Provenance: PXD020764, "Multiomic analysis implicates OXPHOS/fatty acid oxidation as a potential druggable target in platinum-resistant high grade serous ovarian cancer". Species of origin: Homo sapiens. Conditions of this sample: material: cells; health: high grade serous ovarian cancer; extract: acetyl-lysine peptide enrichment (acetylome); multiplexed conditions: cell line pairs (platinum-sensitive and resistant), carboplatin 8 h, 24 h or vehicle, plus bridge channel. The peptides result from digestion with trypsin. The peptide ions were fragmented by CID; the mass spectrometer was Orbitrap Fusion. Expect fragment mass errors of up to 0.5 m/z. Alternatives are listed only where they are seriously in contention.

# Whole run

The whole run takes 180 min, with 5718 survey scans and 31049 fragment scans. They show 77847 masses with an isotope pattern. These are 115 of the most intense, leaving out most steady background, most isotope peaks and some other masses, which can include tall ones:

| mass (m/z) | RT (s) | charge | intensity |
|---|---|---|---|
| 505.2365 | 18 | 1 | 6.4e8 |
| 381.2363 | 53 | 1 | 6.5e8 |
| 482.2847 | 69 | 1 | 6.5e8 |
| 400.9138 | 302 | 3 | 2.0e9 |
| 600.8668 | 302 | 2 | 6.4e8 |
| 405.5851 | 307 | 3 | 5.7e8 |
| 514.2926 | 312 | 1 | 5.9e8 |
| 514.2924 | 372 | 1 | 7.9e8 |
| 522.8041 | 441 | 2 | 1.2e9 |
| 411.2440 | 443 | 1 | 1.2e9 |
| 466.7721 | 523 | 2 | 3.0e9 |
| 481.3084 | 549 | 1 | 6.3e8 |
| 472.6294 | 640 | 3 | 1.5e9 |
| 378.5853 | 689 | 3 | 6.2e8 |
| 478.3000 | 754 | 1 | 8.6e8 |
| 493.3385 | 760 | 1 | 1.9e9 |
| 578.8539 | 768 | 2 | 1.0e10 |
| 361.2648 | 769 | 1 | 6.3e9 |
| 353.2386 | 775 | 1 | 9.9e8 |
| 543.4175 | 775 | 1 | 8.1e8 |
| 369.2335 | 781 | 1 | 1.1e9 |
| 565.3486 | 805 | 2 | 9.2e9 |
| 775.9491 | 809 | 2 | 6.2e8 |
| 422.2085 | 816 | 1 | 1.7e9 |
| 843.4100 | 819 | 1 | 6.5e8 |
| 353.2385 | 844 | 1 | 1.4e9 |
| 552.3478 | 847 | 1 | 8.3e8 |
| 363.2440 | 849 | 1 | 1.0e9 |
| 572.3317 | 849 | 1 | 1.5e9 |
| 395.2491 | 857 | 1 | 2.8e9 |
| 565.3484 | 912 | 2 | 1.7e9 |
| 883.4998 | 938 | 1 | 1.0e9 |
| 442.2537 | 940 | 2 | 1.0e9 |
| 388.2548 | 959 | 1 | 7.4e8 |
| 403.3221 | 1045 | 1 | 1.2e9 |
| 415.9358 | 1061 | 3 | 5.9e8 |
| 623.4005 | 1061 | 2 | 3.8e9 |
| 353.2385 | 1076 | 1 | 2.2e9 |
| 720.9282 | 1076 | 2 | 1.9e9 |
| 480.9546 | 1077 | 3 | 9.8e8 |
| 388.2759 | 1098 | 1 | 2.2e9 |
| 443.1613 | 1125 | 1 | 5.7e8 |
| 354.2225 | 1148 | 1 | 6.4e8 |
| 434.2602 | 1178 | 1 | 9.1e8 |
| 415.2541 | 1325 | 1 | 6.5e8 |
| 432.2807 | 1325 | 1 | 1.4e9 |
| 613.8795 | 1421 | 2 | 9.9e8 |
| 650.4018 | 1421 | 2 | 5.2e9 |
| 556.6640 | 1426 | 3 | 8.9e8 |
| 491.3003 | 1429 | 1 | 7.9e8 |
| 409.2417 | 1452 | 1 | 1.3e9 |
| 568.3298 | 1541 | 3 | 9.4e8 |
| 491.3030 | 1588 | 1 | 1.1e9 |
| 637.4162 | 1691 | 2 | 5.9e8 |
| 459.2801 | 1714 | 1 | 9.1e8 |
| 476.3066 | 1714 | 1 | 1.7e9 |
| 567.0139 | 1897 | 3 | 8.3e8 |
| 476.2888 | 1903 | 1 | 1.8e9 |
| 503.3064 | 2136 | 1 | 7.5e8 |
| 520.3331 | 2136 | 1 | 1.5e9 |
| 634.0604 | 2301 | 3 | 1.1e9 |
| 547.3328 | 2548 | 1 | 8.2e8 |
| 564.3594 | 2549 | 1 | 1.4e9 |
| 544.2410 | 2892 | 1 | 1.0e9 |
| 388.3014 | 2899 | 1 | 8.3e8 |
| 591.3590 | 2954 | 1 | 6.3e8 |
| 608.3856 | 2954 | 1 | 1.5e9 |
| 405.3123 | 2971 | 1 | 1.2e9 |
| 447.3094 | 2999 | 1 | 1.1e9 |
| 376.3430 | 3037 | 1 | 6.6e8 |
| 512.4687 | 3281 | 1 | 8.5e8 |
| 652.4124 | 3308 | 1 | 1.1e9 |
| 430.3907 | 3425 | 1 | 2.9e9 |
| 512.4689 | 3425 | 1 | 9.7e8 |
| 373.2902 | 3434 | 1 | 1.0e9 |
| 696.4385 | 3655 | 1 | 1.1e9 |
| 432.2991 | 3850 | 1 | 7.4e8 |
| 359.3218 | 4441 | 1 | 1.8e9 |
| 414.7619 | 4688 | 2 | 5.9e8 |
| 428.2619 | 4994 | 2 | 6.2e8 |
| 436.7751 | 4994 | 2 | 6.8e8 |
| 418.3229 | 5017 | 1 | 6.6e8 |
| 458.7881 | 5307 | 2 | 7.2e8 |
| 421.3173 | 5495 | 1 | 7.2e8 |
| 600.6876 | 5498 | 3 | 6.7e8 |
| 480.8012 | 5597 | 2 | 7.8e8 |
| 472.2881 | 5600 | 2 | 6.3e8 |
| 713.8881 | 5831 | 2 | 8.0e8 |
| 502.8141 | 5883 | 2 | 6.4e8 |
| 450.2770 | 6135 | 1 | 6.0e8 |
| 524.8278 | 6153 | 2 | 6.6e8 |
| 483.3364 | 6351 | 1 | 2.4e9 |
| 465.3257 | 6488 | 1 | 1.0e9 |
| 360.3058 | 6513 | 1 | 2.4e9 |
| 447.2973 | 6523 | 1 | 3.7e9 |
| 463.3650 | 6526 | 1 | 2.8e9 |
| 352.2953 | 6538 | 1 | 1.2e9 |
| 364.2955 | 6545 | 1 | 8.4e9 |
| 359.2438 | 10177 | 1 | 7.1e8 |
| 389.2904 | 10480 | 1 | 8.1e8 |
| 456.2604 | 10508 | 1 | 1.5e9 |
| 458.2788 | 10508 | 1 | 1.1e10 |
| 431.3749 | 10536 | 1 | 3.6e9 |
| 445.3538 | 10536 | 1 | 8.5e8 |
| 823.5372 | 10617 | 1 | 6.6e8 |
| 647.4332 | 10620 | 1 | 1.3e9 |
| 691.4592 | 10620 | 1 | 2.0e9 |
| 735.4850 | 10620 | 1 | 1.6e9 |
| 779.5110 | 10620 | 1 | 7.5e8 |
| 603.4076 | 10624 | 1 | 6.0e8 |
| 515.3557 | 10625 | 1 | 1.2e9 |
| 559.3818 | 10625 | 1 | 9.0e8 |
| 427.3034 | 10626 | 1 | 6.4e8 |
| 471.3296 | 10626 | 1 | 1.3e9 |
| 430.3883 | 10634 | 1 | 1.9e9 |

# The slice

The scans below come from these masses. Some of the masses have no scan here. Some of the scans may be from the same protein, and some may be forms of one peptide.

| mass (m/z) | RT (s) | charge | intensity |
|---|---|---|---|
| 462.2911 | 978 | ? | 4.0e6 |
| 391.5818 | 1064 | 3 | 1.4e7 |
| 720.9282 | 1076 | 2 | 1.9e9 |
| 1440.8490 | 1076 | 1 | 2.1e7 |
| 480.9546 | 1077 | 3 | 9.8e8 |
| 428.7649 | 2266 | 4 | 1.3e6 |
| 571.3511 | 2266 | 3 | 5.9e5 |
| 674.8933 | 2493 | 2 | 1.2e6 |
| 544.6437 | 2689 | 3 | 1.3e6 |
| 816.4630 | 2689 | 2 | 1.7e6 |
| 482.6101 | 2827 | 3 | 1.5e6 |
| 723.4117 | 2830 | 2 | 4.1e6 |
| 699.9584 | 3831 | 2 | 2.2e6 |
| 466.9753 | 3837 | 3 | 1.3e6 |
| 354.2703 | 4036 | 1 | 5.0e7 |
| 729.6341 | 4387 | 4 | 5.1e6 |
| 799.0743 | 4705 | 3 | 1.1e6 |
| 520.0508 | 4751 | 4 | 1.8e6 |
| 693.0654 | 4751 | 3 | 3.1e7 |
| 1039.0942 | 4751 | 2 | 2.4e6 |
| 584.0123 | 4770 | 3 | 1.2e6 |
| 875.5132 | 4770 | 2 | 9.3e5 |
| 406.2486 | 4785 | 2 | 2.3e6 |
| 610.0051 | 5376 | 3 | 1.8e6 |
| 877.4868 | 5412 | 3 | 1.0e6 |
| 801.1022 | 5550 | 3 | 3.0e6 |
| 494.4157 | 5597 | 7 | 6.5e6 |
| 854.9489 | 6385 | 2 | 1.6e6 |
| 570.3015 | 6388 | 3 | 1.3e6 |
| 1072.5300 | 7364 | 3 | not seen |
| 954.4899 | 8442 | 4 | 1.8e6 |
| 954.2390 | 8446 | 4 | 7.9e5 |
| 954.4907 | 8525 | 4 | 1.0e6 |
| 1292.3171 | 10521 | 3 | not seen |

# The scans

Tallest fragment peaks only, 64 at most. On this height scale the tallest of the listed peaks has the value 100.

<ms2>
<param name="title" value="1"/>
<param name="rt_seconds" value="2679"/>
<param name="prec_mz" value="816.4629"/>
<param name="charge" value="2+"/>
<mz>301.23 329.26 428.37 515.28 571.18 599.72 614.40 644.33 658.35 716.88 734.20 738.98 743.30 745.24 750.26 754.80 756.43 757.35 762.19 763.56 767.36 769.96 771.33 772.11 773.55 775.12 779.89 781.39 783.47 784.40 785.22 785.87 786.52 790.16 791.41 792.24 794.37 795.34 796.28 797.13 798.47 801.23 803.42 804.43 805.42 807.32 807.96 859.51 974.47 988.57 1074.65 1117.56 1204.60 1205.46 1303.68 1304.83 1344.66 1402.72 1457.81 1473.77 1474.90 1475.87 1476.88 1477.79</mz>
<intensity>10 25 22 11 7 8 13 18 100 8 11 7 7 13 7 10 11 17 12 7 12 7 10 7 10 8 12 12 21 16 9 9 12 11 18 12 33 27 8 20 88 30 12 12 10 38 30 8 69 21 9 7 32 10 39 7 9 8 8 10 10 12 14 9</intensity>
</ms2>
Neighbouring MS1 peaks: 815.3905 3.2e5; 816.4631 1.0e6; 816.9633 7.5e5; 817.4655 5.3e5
Best match: (+229.16)-VVSETNDTK(+42.01)VLR - 0.99
From: Keratin, type I cytoskeletal 18 (KRT18, P05783) (or a close relative)
Peaks accounted for: 658.35 (y5), 773.55 (y6), 988.57 (y8), 1117.56 (y9), 1204.60 (y10), 1303.68 (y11), 329.26 (b1), 428.37 (b2), 515.28 (b3), 644.33 (b4), 859.51 (b6), 974.47 (b7), 1344.66 (b10), 1457.81 (b11), 756.43 (y6-NH3), 301.23 (a1), 807.32 (precursor-H2O(2+)), 1205.46 (y10 M+1), 1304.83 (y11 M+1)

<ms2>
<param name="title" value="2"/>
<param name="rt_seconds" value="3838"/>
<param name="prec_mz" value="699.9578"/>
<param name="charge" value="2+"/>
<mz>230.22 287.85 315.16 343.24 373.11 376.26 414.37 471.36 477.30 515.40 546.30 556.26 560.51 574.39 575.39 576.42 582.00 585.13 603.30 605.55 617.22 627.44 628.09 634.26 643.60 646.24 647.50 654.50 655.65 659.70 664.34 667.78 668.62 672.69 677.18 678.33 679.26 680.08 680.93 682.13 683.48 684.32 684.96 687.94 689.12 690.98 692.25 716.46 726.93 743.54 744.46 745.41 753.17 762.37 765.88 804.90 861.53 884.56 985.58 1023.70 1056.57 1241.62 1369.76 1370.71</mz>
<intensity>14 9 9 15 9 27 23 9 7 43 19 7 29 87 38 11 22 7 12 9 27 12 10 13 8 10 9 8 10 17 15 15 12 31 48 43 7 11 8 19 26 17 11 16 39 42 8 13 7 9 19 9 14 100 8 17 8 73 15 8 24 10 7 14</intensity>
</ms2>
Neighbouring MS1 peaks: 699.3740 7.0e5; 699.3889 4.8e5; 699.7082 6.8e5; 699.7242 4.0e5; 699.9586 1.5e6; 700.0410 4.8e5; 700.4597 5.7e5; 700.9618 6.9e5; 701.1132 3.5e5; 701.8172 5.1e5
Best match: (+229.16)-LATPAGLK(+42.01)K(+229.16) - 0.99
From: DNA polymerase delta subunit 3 (POLD3, Q15054)
Peaks accounted for: 376.26 (y1), 546.30 (y2), 659.70 (y3), 716.46 (y4), 884.56 (y6), 985.58 (y7), 1056.57 (y8), 343.24 (b1), 414.37 (b2), 515.40 (b3), 683.48 (b5), 1023.70 (b8), 315.16 (a1), 690.98 (precursor-H2O(2+))

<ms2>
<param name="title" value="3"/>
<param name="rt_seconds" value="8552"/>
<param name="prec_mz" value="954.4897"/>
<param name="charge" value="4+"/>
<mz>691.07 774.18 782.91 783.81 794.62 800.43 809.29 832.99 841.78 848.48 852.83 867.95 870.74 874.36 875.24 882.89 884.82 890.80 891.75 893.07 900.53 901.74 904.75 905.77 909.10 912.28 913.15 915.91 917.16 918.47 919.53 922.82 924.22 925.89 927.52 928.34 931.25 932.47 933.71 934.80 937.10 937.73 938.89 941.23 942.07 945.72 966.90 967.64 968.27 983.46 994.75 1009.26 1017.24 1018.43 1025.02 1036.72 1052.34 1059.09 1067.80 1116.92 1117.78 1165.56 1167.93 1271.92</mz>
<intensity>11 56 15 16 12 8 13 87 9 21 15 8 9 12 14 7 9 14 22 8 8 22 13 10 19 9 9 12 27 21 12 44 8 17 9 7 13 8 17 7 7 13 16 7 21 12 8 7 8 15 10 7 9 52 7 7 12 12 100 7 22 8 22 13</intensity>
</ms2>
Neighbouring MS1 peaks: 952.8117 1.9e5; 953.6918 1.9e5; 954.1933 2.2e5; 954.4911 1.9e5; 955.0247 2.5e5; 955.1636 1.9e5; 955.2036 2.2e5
Best match: (+229.16)-YWSQQIEESTTVVTTQSAEVGAAETTLTELRR selected as M+1 - 0.25 or (+229.16)-YWSQQIEESTTVVTTQ(+0.98)SAEVGAAETTLTELRR - 0.05 or another sequence or form - 0.70
From: Keratin, type I cytoskeletal 18 (KRT18, P05783) (or a close relative), if the peptide is right
Fragments explained for the first candidate: 966.90 (y18(2+)), 1116.92 (y21(2+)), 1018.43 (b6-NH3)

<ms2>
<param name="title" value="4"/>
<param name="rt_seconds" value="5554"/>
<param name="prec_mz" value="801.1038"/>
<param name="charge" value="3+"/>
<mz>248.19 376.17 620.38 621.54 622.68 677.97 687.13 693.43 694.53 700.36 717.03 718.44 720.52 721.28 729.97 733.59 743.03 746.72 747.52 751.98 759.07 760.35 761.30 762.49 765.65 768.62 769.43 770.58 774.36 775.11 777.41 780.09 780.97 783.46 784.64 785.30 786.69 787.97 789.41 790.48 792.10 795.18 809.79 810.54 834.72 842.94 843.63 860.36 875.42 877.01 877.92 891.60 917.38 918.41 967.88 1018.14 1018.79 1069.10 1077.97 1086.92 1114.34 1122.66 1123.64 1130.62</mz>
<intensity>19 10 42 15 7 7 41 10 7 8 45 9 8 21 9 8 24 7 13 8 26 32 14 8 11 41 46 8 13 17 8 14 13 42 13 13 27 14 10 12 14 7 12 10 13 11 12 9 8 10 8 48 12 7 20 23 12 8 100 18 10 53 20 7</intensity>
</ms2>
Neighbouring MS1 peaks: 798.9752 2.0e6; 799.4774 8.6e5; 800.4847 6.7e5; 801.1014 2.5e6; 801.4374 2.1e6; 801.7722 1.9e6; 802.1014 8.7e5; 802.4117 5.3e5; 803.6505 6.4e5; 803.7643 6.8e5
Best match: no reliable match

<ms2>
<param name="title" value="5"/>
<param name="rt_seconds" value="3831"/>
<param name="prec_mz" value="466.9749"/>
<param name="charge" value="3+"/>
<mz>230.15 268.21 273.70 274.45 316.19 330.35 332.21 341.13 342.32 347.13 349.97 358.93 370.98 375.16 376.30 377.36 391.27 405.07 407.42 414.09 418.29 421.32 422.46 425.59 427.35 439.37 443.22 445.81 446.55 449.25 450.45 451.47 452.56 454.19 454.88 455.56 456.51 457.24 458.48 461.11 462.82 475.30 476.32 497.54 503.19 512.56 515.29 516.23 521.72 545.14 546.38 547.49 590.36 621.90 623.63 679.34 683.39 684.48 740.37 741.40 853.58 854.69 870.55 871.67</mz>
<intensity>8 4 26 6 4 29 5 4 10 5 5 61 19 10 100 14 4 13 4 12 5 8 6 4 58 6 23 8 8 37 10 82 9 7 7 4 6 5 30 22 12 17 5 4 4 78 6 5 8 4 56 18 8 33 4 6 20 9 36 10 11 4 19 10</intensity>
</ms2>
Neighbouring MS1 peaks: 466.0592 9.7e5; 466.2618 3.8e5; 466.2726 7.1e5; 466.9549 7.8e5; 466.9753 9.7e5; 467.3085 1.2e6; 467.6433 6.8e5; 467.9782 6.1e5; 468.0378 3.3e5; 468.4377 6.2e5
Same neutral mass as scan 2, at another charge and at about the same time. The peaks in common include scan 2's b3, b5, y1 and y2.
Best match: (+229.16)-LATPAGLK(+42.01)K(+229.16) - 0.99
From: DNA polymerase delta subunit 3 (POLD3, Q15054)
Peaks accounted for: 376.30 (y1), 546.38 (y2), 273.70 (y2(2+)), 330.35 (y3(2+)), 358.93 (y4(2+)), 443.22 (y6(2+)), 515.29 (b3), 683.39 (b5), 342.32 (b5(2+)), 740.37 (b6), 370.98 (b6(2+)), 853.58 (b7), 427.35 (b7(2+)), 512.56 (b8(2+)), 418.29 (b7-H2O(2+)), 461.11 (precursor-H2O(3+)), 377.36 (y1 M+1), 547.49 (y2 M+1), 684.48 (b5 M+1), 741.40 (b6 M+1), 854.69 (b7 M+1)

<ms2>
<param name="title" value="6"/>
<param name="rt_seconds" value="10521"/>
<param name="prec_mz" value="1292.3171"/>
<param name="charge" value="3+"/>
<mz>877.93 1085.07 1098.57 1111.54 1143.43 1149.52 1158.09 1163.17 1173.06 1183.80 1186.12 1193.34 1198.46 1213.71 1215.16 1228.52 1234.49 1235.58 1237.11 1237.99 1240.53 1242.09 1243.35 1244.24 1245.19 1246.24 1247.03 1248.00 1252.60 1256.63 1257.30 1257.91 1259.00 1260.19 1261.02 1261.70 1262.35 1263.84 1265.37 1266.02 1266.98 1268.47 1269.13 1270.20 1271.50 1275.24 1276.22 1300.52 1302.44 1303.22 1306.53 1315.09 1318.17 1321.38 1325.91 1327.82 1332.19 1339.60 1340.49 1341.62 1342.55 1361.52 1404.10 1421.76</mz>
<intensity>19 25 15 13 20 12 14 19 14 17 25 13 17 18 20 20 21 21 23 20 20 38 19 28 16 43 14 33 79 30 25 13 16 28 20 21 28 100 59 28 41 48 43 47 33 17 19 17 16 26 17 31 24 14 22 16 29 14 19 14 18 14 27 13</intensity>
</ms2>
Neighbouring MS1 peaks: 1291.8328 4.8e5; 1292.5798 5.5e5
Best match: unidentified

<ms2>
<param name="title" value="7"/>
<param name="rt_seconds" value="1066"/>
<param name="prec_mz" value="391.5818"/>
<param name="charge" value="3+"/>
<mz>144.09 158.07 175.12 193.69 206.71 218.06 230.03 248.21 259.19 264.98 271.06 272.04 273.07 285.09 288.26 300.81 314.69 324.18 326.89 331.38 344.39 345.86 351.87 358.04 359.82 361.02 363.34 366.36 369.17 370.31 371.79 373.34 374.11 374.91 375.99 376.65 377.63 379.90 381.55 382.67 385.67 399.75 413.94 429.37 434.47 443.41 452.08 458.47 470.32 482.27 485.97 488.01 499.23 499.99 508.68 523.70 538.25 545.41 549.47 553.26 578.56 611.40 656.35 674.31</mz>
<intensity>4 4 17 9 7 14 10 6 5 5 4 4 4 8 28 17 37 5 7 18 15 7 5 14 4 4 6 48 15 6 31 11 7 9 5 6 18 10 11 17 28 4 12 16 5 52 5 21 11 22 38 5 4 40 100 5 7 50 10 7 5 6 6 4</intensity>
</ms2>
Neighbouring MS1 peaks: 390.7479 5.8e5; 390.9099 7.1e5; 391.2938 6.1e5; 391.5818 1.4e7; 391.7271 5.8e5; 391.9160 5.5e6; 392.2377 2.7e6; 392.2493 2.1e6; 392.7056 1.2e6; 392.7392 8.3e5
Best match: (+229.16)-RLESK(+42.01)IR - 0.99
From: Keratin, type I cytoskeletal 18 (KRT18, P05783) (or a close relative)
Peaks accounted for: 175.12 (y1), 288.26 (y2), 458.47 (y3), 545.41 (y4), 674.31 (y5), 193.69 (b1(2+)), 314.69 (b3(2+)), 443.41 (b5(2+)), 499.99 (b6(2+))

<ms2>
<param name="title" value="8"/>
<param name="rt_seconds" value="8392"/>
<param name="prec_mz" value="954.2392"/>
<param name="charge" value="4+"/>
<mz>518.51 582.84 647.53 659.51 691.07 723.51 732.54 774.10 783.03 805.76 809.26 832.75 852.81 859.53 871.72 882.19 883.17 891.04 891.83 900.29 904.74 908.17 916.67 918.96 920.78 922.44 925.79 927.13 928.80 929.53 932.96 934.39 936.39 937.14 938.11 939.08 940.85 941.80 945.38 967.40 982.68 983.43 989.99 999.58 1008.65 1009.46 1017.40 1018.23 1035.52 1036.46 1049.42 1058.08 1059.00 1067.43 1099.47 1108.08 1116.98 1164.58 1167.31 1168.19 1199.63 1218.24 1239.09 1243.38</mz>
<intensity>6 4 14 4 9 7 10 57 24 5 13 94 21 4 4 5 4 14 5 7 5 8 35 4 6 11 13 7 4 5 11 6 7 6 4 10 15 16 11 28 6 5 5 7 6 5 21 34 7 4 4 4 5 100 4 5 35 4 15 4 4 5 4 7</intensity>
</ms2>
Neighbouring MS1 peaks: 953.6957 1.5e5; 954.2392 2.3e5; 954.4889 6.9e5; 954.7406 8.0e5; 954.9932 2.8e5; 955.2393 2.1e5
Best match: (+229.16)-YWSQQIEESTTVVTTQSAEVGAAETTLTELRR - 0.90
From: Keratin, type I cytoskeletal 18 (KRT18, P05783) (or a close relative)
Peaks accounted for: 809.26 (y15(2+)), 852.81 (y16(2+)), 916.67 (y17(2+)), 967.40 (y18(2+)), 1067.43 (y20(2+)), 1116.98 (y21(2+)), 1167.31 (y22(2+)), 922.44 (b5), 1035.52 (b6), 1164.58 (b7), 647.53 (b8(2+)), 691.07 (b9(2+)), 891.04 (b13(2+)), 1199.63 (b19(2+)), 1017.40 (y19(2+) or b6-H2O), 1036.46 (b6 M+1)

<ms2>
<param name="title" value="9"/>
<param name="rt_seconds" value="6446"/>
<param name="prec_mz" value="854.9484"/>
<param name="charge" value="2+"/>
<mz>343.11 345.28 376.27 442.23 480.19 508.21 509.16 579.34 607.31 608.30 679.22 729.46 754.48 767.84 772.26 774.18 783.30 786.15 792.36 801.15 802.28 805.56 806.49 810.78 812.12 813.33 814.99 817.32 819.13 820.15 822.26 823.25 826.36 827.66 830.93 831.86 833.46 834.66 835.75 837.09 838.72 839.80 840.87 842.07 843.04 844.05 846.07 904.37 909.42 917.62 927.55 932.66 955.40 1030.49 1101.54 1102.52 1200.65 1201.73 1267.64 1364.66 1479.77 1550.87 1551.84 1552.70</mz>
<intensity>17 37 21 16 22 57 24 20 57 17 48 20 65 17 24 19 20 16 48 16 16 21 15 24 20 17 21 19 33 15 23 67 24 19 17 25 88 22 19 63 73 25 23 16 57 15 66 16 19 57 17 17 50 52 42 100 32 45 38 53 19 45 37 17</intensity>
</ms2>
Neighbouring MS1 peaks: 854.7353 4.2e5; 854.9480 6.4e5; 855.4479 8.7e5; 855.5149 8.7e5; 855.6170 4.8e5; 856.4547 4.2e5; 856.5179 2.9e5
Best match: (+229.16)-DYVFYLAVGNYR - 0.99
From: Mitochondrial fission 1 protein (FIS1, Q9Y3D6)
Peaks accounted for: 509.16 (y4), 608.30 (y5), 679.22 (y6), 792.36 (y7), 955.40 (y8), 1102.52 (y9), 1201.73 (y10), 1364.66 (y11), 345.28 (b1), 508.21 (b2), 607.31 (b3), 754.48 (b4), 1030.49 (b6), 1101.54 (b7), 1200.65 (b8), 480.19 (a2), 579.34 (a3), 846.07 (precursor-H2O(2+))

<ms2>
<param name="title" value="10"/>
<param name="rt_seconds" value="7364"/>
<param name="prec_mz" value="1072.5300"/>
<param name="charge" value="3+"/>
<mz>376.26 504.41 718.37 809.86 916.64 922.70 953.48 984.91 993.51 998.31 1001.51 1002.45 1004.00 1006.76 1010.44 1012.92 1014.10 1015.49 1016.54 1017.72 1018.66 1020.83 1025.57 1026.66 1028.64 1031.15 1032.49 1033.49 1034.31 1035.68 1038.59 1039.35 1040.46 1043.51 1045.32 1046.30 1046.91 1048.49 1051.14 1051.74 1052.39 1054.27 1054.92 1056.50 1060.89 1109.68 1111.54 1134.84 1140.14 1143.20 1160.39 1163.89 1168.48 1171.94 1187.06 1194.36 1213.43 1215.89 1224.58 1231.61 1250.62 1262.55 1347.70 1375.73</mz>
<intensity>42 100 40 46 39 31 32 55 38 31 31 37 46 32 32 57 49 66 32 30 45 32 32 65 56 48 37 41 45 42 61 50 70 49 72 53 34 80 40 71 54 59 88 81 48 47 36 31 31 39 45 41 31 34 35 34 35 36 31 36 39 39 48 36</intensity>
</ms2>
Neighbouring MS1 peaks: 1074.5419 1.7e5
Best match: (+229.16)-LLEDGEDFNLGDALDSSNSM(+15.99)QTIQK(+229.16) selected as M+1 - 0.60 or another sequence or form - 0.40
From: Keratin, type I cytoskeletal 18 (KRT18, P05783) (or a close relative), if the peptide is right
Peaks accounted for: 376.26 (y1), 504.41 (y2), 718.37 (y4), 993.51 (y6), 1034.31 (y17(2+)), 1001.51 (b7), 1262.55 (b9), 1375.73 (b10), 809.86 (b13(2+)), 1111.54 (b19(2+))

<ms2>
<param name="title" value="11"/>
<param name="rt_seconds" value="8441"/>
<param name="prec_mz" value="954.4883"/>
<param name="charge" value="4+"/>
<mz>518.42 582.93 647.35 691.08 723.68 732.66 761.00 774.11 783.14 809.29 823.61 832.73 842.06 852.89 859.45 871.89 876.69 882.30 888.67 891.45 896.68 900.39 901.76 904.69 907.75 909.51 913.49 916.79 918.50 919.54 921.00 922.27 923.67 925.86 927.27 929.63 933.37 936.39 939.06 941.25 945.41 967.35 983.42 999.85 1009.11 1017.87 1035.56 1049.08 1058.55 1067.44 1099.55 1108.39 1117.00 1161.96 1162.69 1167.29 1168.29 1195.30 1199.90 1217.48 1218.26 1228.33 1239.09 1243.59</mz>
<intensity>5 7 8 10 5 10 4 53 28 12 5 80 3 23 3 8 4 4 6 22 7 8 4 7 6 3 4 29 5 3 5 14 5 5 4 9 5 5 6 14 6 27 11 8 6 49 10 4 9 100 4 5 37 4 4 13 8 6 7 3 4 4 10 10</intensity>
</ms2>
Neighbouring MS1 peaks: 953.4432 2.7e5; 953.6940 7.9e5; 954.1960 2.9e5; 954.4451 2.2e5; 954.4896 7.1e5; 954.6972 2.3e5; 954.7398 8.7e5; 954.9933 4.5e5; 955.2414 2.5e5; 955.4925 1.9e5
Best match: unknown

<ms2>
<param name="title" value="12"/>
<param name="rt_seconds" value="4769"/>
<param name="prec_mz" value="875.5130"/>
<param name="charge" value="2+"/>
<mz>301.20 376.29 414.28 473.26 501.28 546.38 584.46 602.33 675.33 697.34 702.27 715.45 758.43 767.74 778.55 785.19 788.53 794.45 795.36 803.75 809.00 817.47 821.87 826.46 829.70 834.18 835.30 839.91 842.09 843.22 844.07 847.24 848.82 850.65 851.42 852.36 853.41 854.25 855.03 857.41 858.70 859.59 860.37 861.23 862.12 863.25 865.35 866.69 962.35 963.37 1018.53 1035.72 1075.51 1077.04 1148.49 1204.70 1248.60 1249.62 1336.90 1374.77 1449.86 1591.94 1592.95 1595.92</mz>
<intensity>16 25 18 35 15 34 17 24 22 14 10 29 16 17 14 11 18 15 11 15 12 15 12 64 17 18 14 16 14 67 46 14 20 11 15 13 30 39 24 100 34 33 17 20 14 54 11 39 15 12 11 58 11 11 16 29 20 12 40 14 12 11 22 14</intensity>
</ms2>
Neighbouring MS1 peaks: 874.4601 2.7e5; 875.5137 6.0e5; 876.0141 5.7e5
Best match: (+229.16)-AISTIC(+57.02)SLEK(+42.01)K(+229.16) - 0.99
From: Anaphase-promoting complex subunit 7 (ANAPC7, Q9UJX3)
Peaks accounted for: 376.29 (y1), 546.38 (y2), 675.33 (y3), 788.53 (y4), 1035.72 (y6), 1336.90 (y9), 1449.86 (y10), 301.20 (b1), 414.28 (b2), 501.28 (b3), 602.33 (b4), 715.45 (b5), 1075.51 (b8), 1204.70 (b9), 1374.77 (b10), 1018.53 (y6-NH3), 584.46 (b4-H2O), 857.41 (b6-H2O), 473.26 (a3), 866.69 (precursor-H2O(2+))

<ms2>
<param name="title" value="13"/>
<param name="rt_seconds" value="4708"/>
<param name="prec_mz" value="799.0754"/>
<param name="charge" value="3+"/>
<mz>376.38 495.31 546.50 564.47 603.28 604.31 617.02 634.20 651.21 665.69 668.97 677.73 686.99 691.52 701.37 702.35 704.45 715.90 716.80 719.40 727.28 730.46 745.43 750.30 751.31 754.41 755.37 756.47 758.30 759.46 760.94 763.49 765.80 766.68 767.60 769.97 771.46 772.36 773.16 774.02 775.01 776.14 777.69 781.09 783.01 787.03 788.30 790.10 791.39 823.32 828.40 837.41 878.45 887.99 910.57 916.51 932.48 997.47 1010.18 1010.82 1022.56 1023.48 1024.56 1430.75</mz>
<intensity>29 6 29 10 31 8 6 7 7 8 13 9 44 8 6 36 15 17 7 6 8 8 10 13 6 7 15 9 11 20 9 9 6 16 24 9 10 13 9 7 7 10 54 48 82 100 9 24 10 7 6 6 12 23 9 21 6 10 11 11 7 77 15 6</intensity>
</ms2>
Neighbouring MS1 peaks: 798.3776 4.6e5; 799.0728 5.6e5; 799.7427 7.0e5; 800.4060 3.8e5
Best match: (+229.16)-SYGEEDIPFYSSSTGK(+42.01)K(+229.16) - 0.99
From: Histone-lysine N-methyltransferase 2A (KMT2A, Q03164)
Peaks accounted for: 376.38 (y1), 546.50 (y2), 603.28 (y3), 704.45 (y4), 791.39 (y5), 878.45 (y6), 686.99 (y10(2+)), 910.57 (b6), 1023.48 (b7), 634.20 (b9(2+)), 1430.75 (b10), 715.90 (b10(2+)), 759.46 (b11(2+)), 1010.82 (b16(2+)), 750.30 (b11-H2O(2+)), 837.41 (b13-H2O(2+)), 887.99 (b14-H2O(2+)), 916.51 (b15-H2O(2+)), 604.31 (y3 M+1), 1024.56 (b7 M+1)

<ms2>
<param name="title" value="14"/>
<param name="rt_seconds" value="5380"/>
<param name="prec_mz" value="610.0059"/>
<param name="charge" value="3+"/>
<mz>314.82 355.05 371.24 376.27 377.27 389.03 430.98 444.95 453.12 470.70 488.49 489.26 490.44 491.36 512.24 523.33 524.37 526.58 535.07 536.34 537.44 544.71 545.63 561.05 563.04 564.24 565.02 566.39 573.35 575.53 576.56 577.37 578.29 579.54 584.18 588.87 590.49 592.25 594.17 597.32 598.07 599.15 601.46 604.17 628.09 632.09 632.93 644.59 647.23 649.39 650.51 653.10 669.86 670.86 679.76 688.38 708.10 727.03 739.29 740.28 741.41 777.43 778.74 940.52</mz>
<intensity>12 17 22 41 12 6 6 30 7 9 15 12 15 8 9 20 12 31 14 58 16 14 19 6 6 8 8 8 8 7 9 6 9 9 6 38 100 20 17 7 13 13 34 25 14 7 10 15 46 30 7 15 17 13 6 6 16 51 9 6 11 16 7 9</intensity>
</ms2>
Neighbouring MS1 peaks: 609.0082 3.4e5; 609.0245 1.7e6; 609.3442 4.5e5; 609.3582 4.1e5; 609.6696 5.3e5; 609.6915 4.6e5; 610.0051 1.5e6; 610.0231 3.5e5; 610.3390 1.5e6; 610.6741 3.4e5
Best match: (+229.16)-NFHIFYQIC(+57.02)K(+229.16) - 0.99
From: Unconventional myosin-XIX (MYO19, Q96H55)
Peaks accounted for: 376.27 (y1), 536.34 (y2), 649.39 (y3), 777.43 (y4), 940.52 (y5), 470.70 (y5(2+)), 544.71 (y6(2+)), 669.86 (y8(2+)), 314.82 (b3(2+)), 741.41 (b4), 371.24 (b4(2+)), 444.95 (b5(2+)), 526.58 (b6(2+)), 590.49 (b7(2+)), 647.23 (b8(2+)), 727.03 (b9(2+)), 604.17 (precursor-H2O(3+)), 377.27 (y1 M+1), 537.44 (y2 M+1), 650.51 (y3 M+1)

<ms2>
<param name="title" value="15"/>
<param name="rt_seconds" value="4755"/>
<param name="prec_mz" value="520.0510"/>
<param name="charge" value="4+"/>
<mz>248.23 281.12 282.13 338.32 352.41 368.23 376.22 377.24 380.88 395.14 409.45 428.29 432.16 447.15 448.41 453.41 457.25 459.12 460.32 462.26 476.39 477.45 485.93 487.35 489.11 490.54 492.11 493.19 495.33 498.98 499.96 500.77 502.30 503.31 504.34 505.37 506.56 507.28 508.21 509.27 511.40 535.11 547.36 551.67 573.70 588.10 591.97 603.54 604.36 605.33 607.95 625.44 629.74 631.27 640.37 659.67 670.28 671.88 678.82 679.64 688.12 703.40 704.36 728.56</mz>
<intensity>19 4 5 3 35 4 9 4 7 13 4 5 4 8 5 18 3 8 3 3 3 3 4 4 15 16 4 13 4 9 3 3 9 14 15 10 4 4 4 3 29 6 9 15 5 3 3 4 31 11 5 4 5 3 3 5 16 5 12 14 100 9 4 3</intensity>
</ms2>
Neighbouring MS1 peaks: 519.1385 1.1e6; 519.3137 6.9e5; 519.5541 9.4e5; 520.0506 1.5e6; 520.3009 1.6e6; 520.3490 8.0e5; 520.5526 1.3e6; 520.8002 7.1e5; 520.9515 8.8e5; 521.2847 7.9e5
Best match: (+229.16)-INFVGGNK(+42.01)LQSTGNK(+229.16) - 0.99
From: Zinc finger RNA-binding protein (ZFR, Q96KR1)
Peaks accounted for: 376.22 (y1), 547.36 (y3), 489.11 (y7(2+)), 688.12 (y11(2+)), 459.12 (y11(3+)), 457.25 (b2), 604.36 (b3), 703.40 (b4), 352.41 (b4(2+)), 671.88 (b10(2+)), 605.33 (b3 M+1), 704.36 (b4 M+1)

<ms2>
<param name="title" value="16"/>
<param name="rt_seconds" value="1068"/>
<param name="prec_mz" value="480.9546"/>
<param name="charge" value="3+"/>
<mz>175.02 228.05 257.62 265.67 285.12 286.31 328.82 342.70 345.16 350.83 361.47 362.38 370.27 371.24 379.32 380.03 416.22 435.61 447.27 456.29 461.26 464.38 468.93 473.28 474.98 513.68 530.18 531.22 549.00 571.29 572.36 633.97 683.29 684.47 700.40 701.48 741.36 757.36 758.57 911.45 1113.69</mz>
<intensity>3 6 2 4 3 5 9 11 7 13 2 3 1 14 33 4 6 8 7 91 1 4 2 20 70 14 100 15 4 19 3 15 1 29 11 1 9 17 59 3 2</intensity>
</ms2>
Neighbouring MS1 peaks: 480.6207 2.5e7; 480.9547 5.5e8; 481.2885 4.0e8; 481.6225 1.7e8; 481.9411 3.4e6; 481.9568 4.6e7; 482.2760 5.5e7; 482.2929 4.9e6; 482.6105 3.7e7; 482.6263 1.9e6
Best match: (+229.16)-DSGRLK(+42.01)PALGR - 0.95
From: DNA repair protein RAD51 homolog 4 (RAD51D, O75771)
Peaks accounted for: 175.02 (y1), 416.22 (y4), 758.57 (b5), 380.03 (b5(2+)), 513.68 (b7(2+)), 633.97 (b10(2+)), 741.36 (b5-NH3), 911.45 (b6-NH3), 461.26 (a3), 342.70 (y6(2+) or b7(3+)), 474.98 (precursor-H2O(3+))

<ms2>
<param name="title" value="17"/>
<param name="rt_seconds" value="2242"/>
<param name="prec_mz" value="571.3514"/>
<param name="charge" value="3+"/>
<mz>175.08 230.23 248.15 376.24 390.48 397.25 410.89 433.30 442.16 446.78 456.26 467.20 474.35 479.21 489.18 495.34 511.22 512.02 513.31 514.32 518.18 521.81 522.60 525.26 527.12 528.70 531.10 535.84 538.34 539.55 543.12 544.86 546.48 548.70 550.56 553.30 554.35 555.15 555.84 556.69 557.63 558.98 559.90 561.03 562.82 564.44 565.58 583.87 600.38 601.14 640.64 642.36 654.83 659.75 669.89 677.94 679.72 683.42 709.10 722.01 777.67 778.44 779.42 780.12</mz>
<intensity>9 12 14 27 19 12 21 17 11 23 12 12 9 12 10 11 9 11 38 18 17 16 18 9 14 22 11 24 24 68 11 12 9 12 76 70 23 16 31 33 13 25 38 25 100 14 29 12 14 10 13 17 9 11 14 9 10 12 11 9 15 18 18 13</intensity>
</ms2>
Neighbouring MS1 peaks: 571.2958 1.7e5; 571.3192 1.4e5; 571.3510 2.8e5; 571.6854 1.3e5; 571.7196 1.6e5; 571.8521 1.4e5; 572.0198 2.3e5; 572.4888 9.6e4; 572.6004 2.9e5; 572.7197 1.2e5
Best match: (+229.16)-GLLVAHLHEHK(+229.16) - 0.99
From: Phosphoinositide 3-kinase regulatory subunit 4 (PIK3R4, Q99570)
Peaks accounted for: 376.24 (y1), 642.36 (y3), 779.42 (y4), 446.78 (y5(2+)), 550.56 (y7(2+)), 683.42 (b5), 410.89 (b6(2+)), 467.20 (b7(2+)), 535.84 (b8(2+)), 495.34 (b3-H2O or y2-H2O), 513.31 (y2 or b3), 600.38 (b9(2+) or y8(2+))

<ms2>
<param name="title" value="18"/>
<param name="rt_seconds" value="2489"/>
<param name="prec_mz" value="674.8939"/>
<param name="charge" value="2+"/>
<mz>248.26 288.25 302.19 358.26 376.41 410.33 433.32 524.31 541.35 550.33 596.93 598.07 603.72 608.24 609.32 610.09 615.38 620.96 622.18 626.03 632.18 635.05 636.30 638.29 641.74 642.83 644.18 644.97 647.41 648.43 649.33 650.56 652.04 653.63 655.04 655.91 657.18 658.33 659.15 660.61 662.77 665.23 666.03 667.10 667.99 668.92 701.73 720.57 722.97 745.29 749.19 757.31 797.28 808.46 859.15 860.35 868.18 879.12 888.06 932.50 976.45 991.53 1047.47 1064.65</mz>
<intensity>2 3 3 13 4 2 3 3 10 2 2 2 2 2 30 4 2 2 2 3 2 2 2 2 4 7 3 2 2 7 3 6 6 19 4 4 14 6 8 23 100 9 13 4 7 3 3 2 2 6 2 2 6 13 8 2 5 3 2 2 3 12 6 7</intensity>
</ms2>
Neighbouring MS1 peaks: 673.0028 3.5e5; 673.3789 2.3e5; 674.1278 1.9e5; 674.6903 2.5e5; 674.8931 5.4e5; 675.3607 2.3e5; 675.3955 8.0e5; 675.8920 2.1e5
Best match: (+229.16)-QPPQQPAAK(+42.01)I - 0.75 or another sequence or form - 0.25
From: Coiled-coil domain-containing protein 86 (CCDC86, Q9H6F5), if the peptide is right
Peaks accounted for: 302.19 (y2), 541.35 (y5), 991.53 (y9), 358.26 (b1), 808.46 (b5), 976.45 (b7), 1047.47 (b8), 609.32 (b9(2+)), 666.03 (precursor-H2O(2+))

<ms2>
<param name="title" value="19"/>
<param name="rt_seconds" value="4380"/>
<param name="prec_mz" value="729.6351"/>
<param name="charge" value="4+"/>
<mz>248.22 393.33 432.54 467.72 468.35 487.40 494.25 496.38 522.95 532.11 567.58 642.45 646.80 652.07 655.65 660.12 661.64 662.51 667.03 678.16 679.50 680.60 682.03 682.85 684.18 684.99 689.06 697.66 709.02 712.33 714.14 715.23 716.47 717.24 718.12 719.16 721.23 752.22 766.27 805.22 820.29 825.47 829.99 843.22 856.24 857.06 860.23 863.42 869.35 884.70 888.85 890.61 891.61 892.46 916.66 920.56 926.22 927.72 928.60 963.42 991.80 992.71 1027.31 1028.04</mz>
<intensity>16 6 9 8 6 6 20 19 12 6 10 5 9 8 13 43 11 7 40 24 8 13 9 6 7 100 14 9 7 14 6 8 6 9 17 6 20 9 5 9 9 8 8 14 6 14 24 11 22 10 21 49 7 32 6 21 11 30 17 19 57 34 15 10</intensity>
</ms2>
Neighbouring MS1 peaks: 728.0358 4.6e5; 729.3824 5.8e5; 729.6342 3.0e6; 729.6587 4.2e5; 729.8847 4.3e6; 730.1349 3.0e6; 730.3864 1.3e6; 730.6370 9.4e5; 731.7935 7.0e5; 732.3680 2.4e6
Best match: (+229.16)-FSEQAAQRAHTLLSPPSANNATFAR selected as M+1 - 0.40 or another sequence or form - 0.60
From: DNA polymerase delta subunit 2 (POLD2, P49005), if the peptide is right
Peaks accounted for: 393.33 (y3), 494.25 (y4), 679.50 (y6), 884.70 (y17(2+)), 684.99 (y19(3+)), 863.42 (b6), 655.65 (b16(3+)), 890.61 (b23(3+))

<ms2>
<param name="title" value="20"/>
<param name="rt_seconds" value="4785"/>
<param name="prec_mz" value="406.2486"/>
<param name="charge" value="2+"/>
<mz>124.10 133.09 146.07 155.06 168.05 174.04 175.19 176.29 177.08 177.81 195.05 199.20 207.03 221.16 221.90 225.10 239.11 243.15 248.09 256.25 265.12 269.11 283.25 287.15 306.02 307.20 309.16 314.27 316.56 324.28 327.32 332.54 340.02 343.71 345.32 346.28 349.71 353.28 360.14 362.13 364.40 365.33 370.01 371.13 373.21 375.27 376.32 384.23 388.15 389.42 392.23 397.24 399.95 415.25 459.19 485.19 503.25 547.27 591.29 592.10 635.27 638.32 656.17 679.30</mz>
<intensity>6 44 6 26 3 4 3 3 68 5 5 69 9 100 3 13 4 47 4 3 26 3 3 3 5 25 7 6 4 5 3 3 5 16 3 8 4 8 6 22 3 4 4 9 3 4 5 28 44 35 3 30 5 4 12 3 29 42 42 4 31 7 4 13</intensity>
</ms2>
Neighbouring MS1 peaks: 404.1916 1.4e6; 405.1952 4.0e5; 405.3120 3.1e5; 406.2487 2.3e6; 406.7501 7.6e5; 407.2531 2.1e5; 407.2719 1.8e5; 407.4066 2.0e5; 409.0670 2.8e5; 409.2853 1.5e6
Best match: unassigned

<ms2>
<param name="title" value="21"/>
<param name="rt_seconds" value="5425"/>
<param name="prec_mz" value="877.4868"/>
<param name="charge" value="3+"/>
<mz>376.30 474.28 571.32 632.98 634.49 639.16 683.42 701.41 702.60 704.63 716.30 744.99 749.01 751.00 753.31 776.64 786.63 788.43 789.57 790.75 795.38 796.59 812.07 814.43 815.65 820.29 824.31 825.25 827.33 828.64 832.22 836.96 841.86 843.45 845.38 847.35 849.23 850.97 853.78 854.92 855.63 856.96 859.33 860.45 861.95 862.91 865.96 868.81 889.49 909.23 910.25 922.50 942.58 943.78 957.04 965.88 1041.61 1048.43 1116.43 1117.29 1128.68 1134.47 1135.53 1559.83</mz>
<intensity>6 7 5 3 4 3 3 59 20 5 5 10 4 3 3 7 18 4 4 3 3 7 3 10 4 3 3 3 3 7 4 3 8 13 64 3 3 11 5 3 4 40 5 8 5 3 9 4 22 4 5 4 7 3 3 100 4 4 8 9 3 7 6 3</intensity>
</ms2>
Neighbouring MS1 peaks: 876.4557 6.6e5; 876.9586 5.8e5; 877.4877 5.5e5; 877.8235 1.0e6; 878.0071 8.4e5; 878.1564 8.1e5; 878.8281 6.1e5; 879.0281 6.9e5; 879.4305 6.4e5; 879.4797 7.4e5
Best match: (+229.16)-GTEC(+57.02)VK(+42.01)STPVTSAVQIPEVK(+229.16) - 0.90
From: Zinc finger RNA-binding protein (ZFR, Q96KR1)
Peaks accounted for: 376.30 (y1), 701.41 (y4), 814.43 (y5), 942.58 (y6), 1041.61 (y7), 749.01 (y12(2+)), 843.45 (y14(2+)), 1134.47 (b8), 716.30 (b11(2+)), 795.38 (b13(2+)), 845.38 (b14(2+)), 909.23 (b15(2+)), 965.88 (b16(2+)), 683.42 (y4-H2O), 796.59 (y5-H2O), 786.63 (b13-H2O(2+)), 702.60 (y4 M+1), 943.78 (y6 M+1)

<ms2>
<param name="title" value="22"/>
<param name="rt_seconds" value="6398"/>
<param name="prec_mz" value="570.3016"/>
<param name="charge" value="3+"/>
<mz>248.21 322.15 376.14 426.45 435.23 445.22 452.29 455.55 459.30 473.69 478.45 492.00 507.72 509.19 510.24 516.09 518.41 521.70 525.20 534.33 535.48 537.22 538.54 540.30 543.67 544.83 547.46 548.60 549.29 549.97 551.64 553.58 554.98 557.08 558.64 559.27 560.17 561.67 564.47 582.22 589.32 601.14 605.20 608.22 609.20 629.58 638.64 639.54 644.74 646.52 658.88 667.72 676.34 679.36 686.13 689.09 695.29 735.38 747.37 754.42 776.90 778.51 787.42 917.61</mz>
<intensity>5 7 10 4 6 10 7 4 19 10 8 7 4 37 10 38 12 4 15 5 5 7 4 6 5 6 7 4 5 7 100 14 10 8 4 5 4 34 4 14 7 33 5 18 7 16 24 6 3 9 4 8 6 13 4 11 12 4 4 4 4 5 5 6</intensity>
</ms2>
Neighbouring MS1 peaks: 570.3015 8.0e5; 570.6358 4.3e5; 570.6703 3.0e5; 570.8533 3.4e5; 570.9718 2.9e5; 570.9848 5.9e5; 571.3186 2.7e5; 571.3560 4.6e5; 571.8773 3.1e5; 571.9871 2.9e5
The same neutral mass as scan 9, at another charge. The peaks in common include scan 9's b4, y4, y5 and y6.
Best match: (+229.16)-DYVFYLAVGNYR - 0.99
From: Mitochondrial fission 1 protein (FIS1, Q9Y3D6)
Peaks accounted for: 452.29 (y3), 509.19 (y4), 608.22 (y5), 679.36 (y6), 478.45 (y8(2+)), 754.42 (b4), 459.30 (b5(2+)), 516.09 (b6(2+)), 629.58 (b9(2+)), 589.32 (b3-H2O), 551.64 (y9(2+) or b7(2+)), 601.14 (y10(2+) or b8(2+)), 510.24 (y4 M+1), 609.20 (y5 M+1)

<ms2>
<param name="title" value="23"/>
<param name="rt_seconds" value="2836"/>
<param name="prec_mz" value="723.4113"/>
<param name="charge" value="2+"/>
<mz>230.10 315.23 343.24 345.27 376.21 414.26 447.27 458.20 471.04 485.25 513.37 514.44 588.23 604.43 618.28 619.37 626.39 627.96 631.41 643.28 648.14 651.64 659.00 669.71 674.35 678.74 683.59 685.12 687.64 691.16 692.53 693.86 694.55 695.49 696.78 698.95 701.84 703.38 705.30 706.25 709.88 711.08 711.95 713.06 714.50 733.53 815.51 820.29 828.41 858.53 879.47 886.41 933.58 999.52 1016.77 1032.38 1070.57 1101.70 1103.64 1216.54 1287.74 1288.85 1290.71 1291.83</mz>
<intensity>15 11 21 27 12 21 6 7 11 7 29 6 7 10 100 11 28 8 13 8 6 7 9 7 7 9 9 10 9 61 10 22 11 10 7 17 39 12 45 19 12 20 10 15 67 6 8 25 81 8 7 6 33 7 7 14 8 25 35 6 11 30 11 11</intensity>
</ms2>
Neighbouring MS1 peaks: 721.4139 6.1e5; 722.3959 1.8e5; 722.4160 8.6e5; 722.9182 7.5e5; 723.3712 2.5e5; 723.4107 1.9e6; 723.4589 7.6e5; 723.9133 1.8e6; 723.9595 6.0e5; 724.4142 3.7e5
Best match: (+229.16)-LAVISDSGEK(+42.01)R - 0.99
From: Histone-lysine N-methyltransferase 2A (KMT2A, Q03164)
Peaks accounted for: 345.27 (y2), 618.28 (y5), 733.53 (y6), 820.29 (y7), 933.58 (y8), 1032.38 (y9), 1103.64 (y10), 343.24 (b1), 414.26 (b2), 513.37 (b3), 626.39 (b4), 828.41 (b6), 1101.70 (b9), 315.23 (a1), 485.25 (a3), 714.50 (precursor-H2O(2+)), 514.44 (b3 M+1), 619.37 (y5 M+1)

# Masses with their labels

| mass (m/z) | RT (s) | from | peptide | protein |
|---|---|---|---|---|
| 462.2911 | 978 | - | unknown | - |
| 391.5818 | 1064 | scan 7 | (+229.16)-RLESK(+42.01)IR | KRT18 (or a close relative) |
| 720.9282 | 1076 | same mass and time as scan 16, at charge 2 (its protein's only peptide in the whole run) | (+229.16)-DSGRLK(+42.01)PALGR | RAD51D (rests on one peptide) |
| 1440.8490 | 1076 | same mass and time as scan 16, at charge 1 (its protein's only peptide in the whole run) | (+229.16)-DSGRLK(+42.01)PALGR | RAD51D (rests on one peptide) |
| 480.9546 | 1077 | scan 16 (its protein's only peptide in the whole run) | (+229.16)-DSGRLK(+42.01)PALGR | RAD51D (rests on one peptide) |
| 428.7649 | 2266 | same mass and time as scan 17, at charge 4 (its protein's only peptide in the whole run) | (+229.16)-GLLVAHLHEHK(+229.16) | PIK3R4 (rests on one peptide) |
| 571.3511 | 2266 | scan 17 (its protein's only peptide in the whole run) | (+229.16)-GLLVAHLHEHK(+229.16) | PIK3R4 (rests on one peptide) |
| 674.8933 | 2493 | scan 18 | (+229.16)-QPPQQPAAK(+42.01)I (uncertain) | CCDC86, if the peptide is right |
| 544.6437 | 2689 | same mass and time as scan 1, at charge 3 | (+229.16)-VVSETNDTK(+42.01)VLR | KRT18 (or a close relative) |
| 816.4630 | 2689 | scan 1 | (+229.16)-VVSETNDTK(+42.01)VLR | KRT18 (or a close relative) |
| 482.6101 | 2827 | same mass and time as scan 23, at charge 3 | (+229.16)-LAVISDSGEK(+42.01)R | KMT2A |
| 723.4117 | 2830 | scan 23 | (+229.16)-LAVISDSGEK(+42.01)R | KMT2A |
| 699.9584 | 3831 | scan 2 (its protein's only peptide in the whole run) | (+229.16)-LATPAGLK(+42.01)K(+229.16) | POLD3 (rests on one peptide) |
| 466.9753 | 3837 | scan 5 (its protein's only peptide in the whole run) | (+229.16)-LATPAGLK(+42.01)K(+229.16) | POLD3 (rests on one peptide) |
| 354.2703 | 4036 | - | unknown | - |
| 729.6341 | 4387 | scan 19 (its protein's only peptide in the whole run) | (+229.16)-FSEQAAQRAHTLLSPPSANNATFAR selected as M+1 (only a guess) | POLD2, if the peptide is right (rests on one peptide) |
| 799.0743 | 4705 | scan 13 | (+229.16)-SYGEEDIPFYSSSTGK(+42.01)K(+229.16) | KMT2A |
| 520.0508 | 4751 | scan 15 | (+229.16)-INFVGGNK(+42.01)LQSTGNK(+229.16) | ZFR |
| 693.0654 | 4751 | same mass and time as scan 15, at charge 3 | (+229.16)-INFVGGNK(+42.01)LQSTGNK(+229.16) | ZFR |
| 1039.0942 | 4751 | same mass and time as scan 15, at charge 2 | (+229.16)-INFVGGNK(+42.01)LQSTGNK(+229.16) | ZFR |
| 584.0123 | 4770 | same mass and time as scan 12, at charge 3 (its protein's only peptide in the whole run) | (+229.16)-AISTIC(+57.02)SLEK(+42.01)K(+229.16) | ANAPC7 (rests on one peptide) |
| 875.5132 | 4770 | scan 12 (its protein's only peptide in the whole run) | (+229.16)-AISTIC(+57.02)SLEK(+42.01)K(+229.16) | ANAPC7 (rests on one peptide) |
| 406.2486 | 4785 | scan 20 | unknown | - |
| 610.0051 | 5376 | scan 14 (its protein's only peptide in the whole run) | (+229.16)-NFHIFYQIC(+57.02)K(+229.16) | MYO19 (rests on one peptide) |
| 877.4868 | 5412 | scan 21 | (+229.16)-GTEC(+57.02)VK(+42.01)STPVTSAVQIPEVK(+229.16) | ZFR |
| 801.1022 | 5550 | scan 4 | unknown | - |
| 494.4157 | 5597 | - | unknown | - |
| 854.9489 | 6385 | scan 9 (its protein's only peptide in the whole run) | (+229.16)-DYVFYLAVGNYR | FIS1 (rests on one peptide) |
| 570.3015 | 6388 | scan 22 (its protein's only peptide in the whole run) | (+229.16)-DYVFYLAVGNYR | FIS1 (rests on one peptide) |
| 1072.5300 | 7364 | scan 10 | (+229.16)-LLEDGEDFNLGDALDSSNSM(+15.99)QTIQK(+229.16) selected as M+1 (uncertain) | KRT18 (or a close relative), if the peptide is right |
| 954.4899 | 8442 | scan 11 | unknown | - |
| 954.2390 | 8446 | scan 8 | (+229.16)-YWSQQIEESTTVVTTQSAEVGAAETTLTELRR | KRT18 (or a close relative) |
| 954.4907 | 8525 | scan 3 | (+229.16)-YWSQQIEESTTVVTTQSAEVGAAETTLTELRR selected as M+1 (only a guess) | KRT18 (or a close relative), if the peptide is right |
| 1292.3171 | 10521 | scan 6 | unknown | - |

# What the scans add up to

- Scans 1, 7 and 8: 3 peptides of Keratin, type I cytoskeletal 18 (KRT18, P05783). These scans cover residues 107-113, 270-301 and 418-429 of its 430 residues. Scans 3 and 10 may belong here too.
- Scans 13 and 23: 2 peptides of Histone-lysine N-methyltransferase 2A (KMT2A, Q03164). These scans cover residues 2639-2655 and 2949-2959 of its 3969 residues.
- Scans 15 and 21: 2 peptides of Zinc finger RNA-binding protein (ZFR, Q96KR1). These scans cover residues 502-516 and 522-541 of its 1074 residues.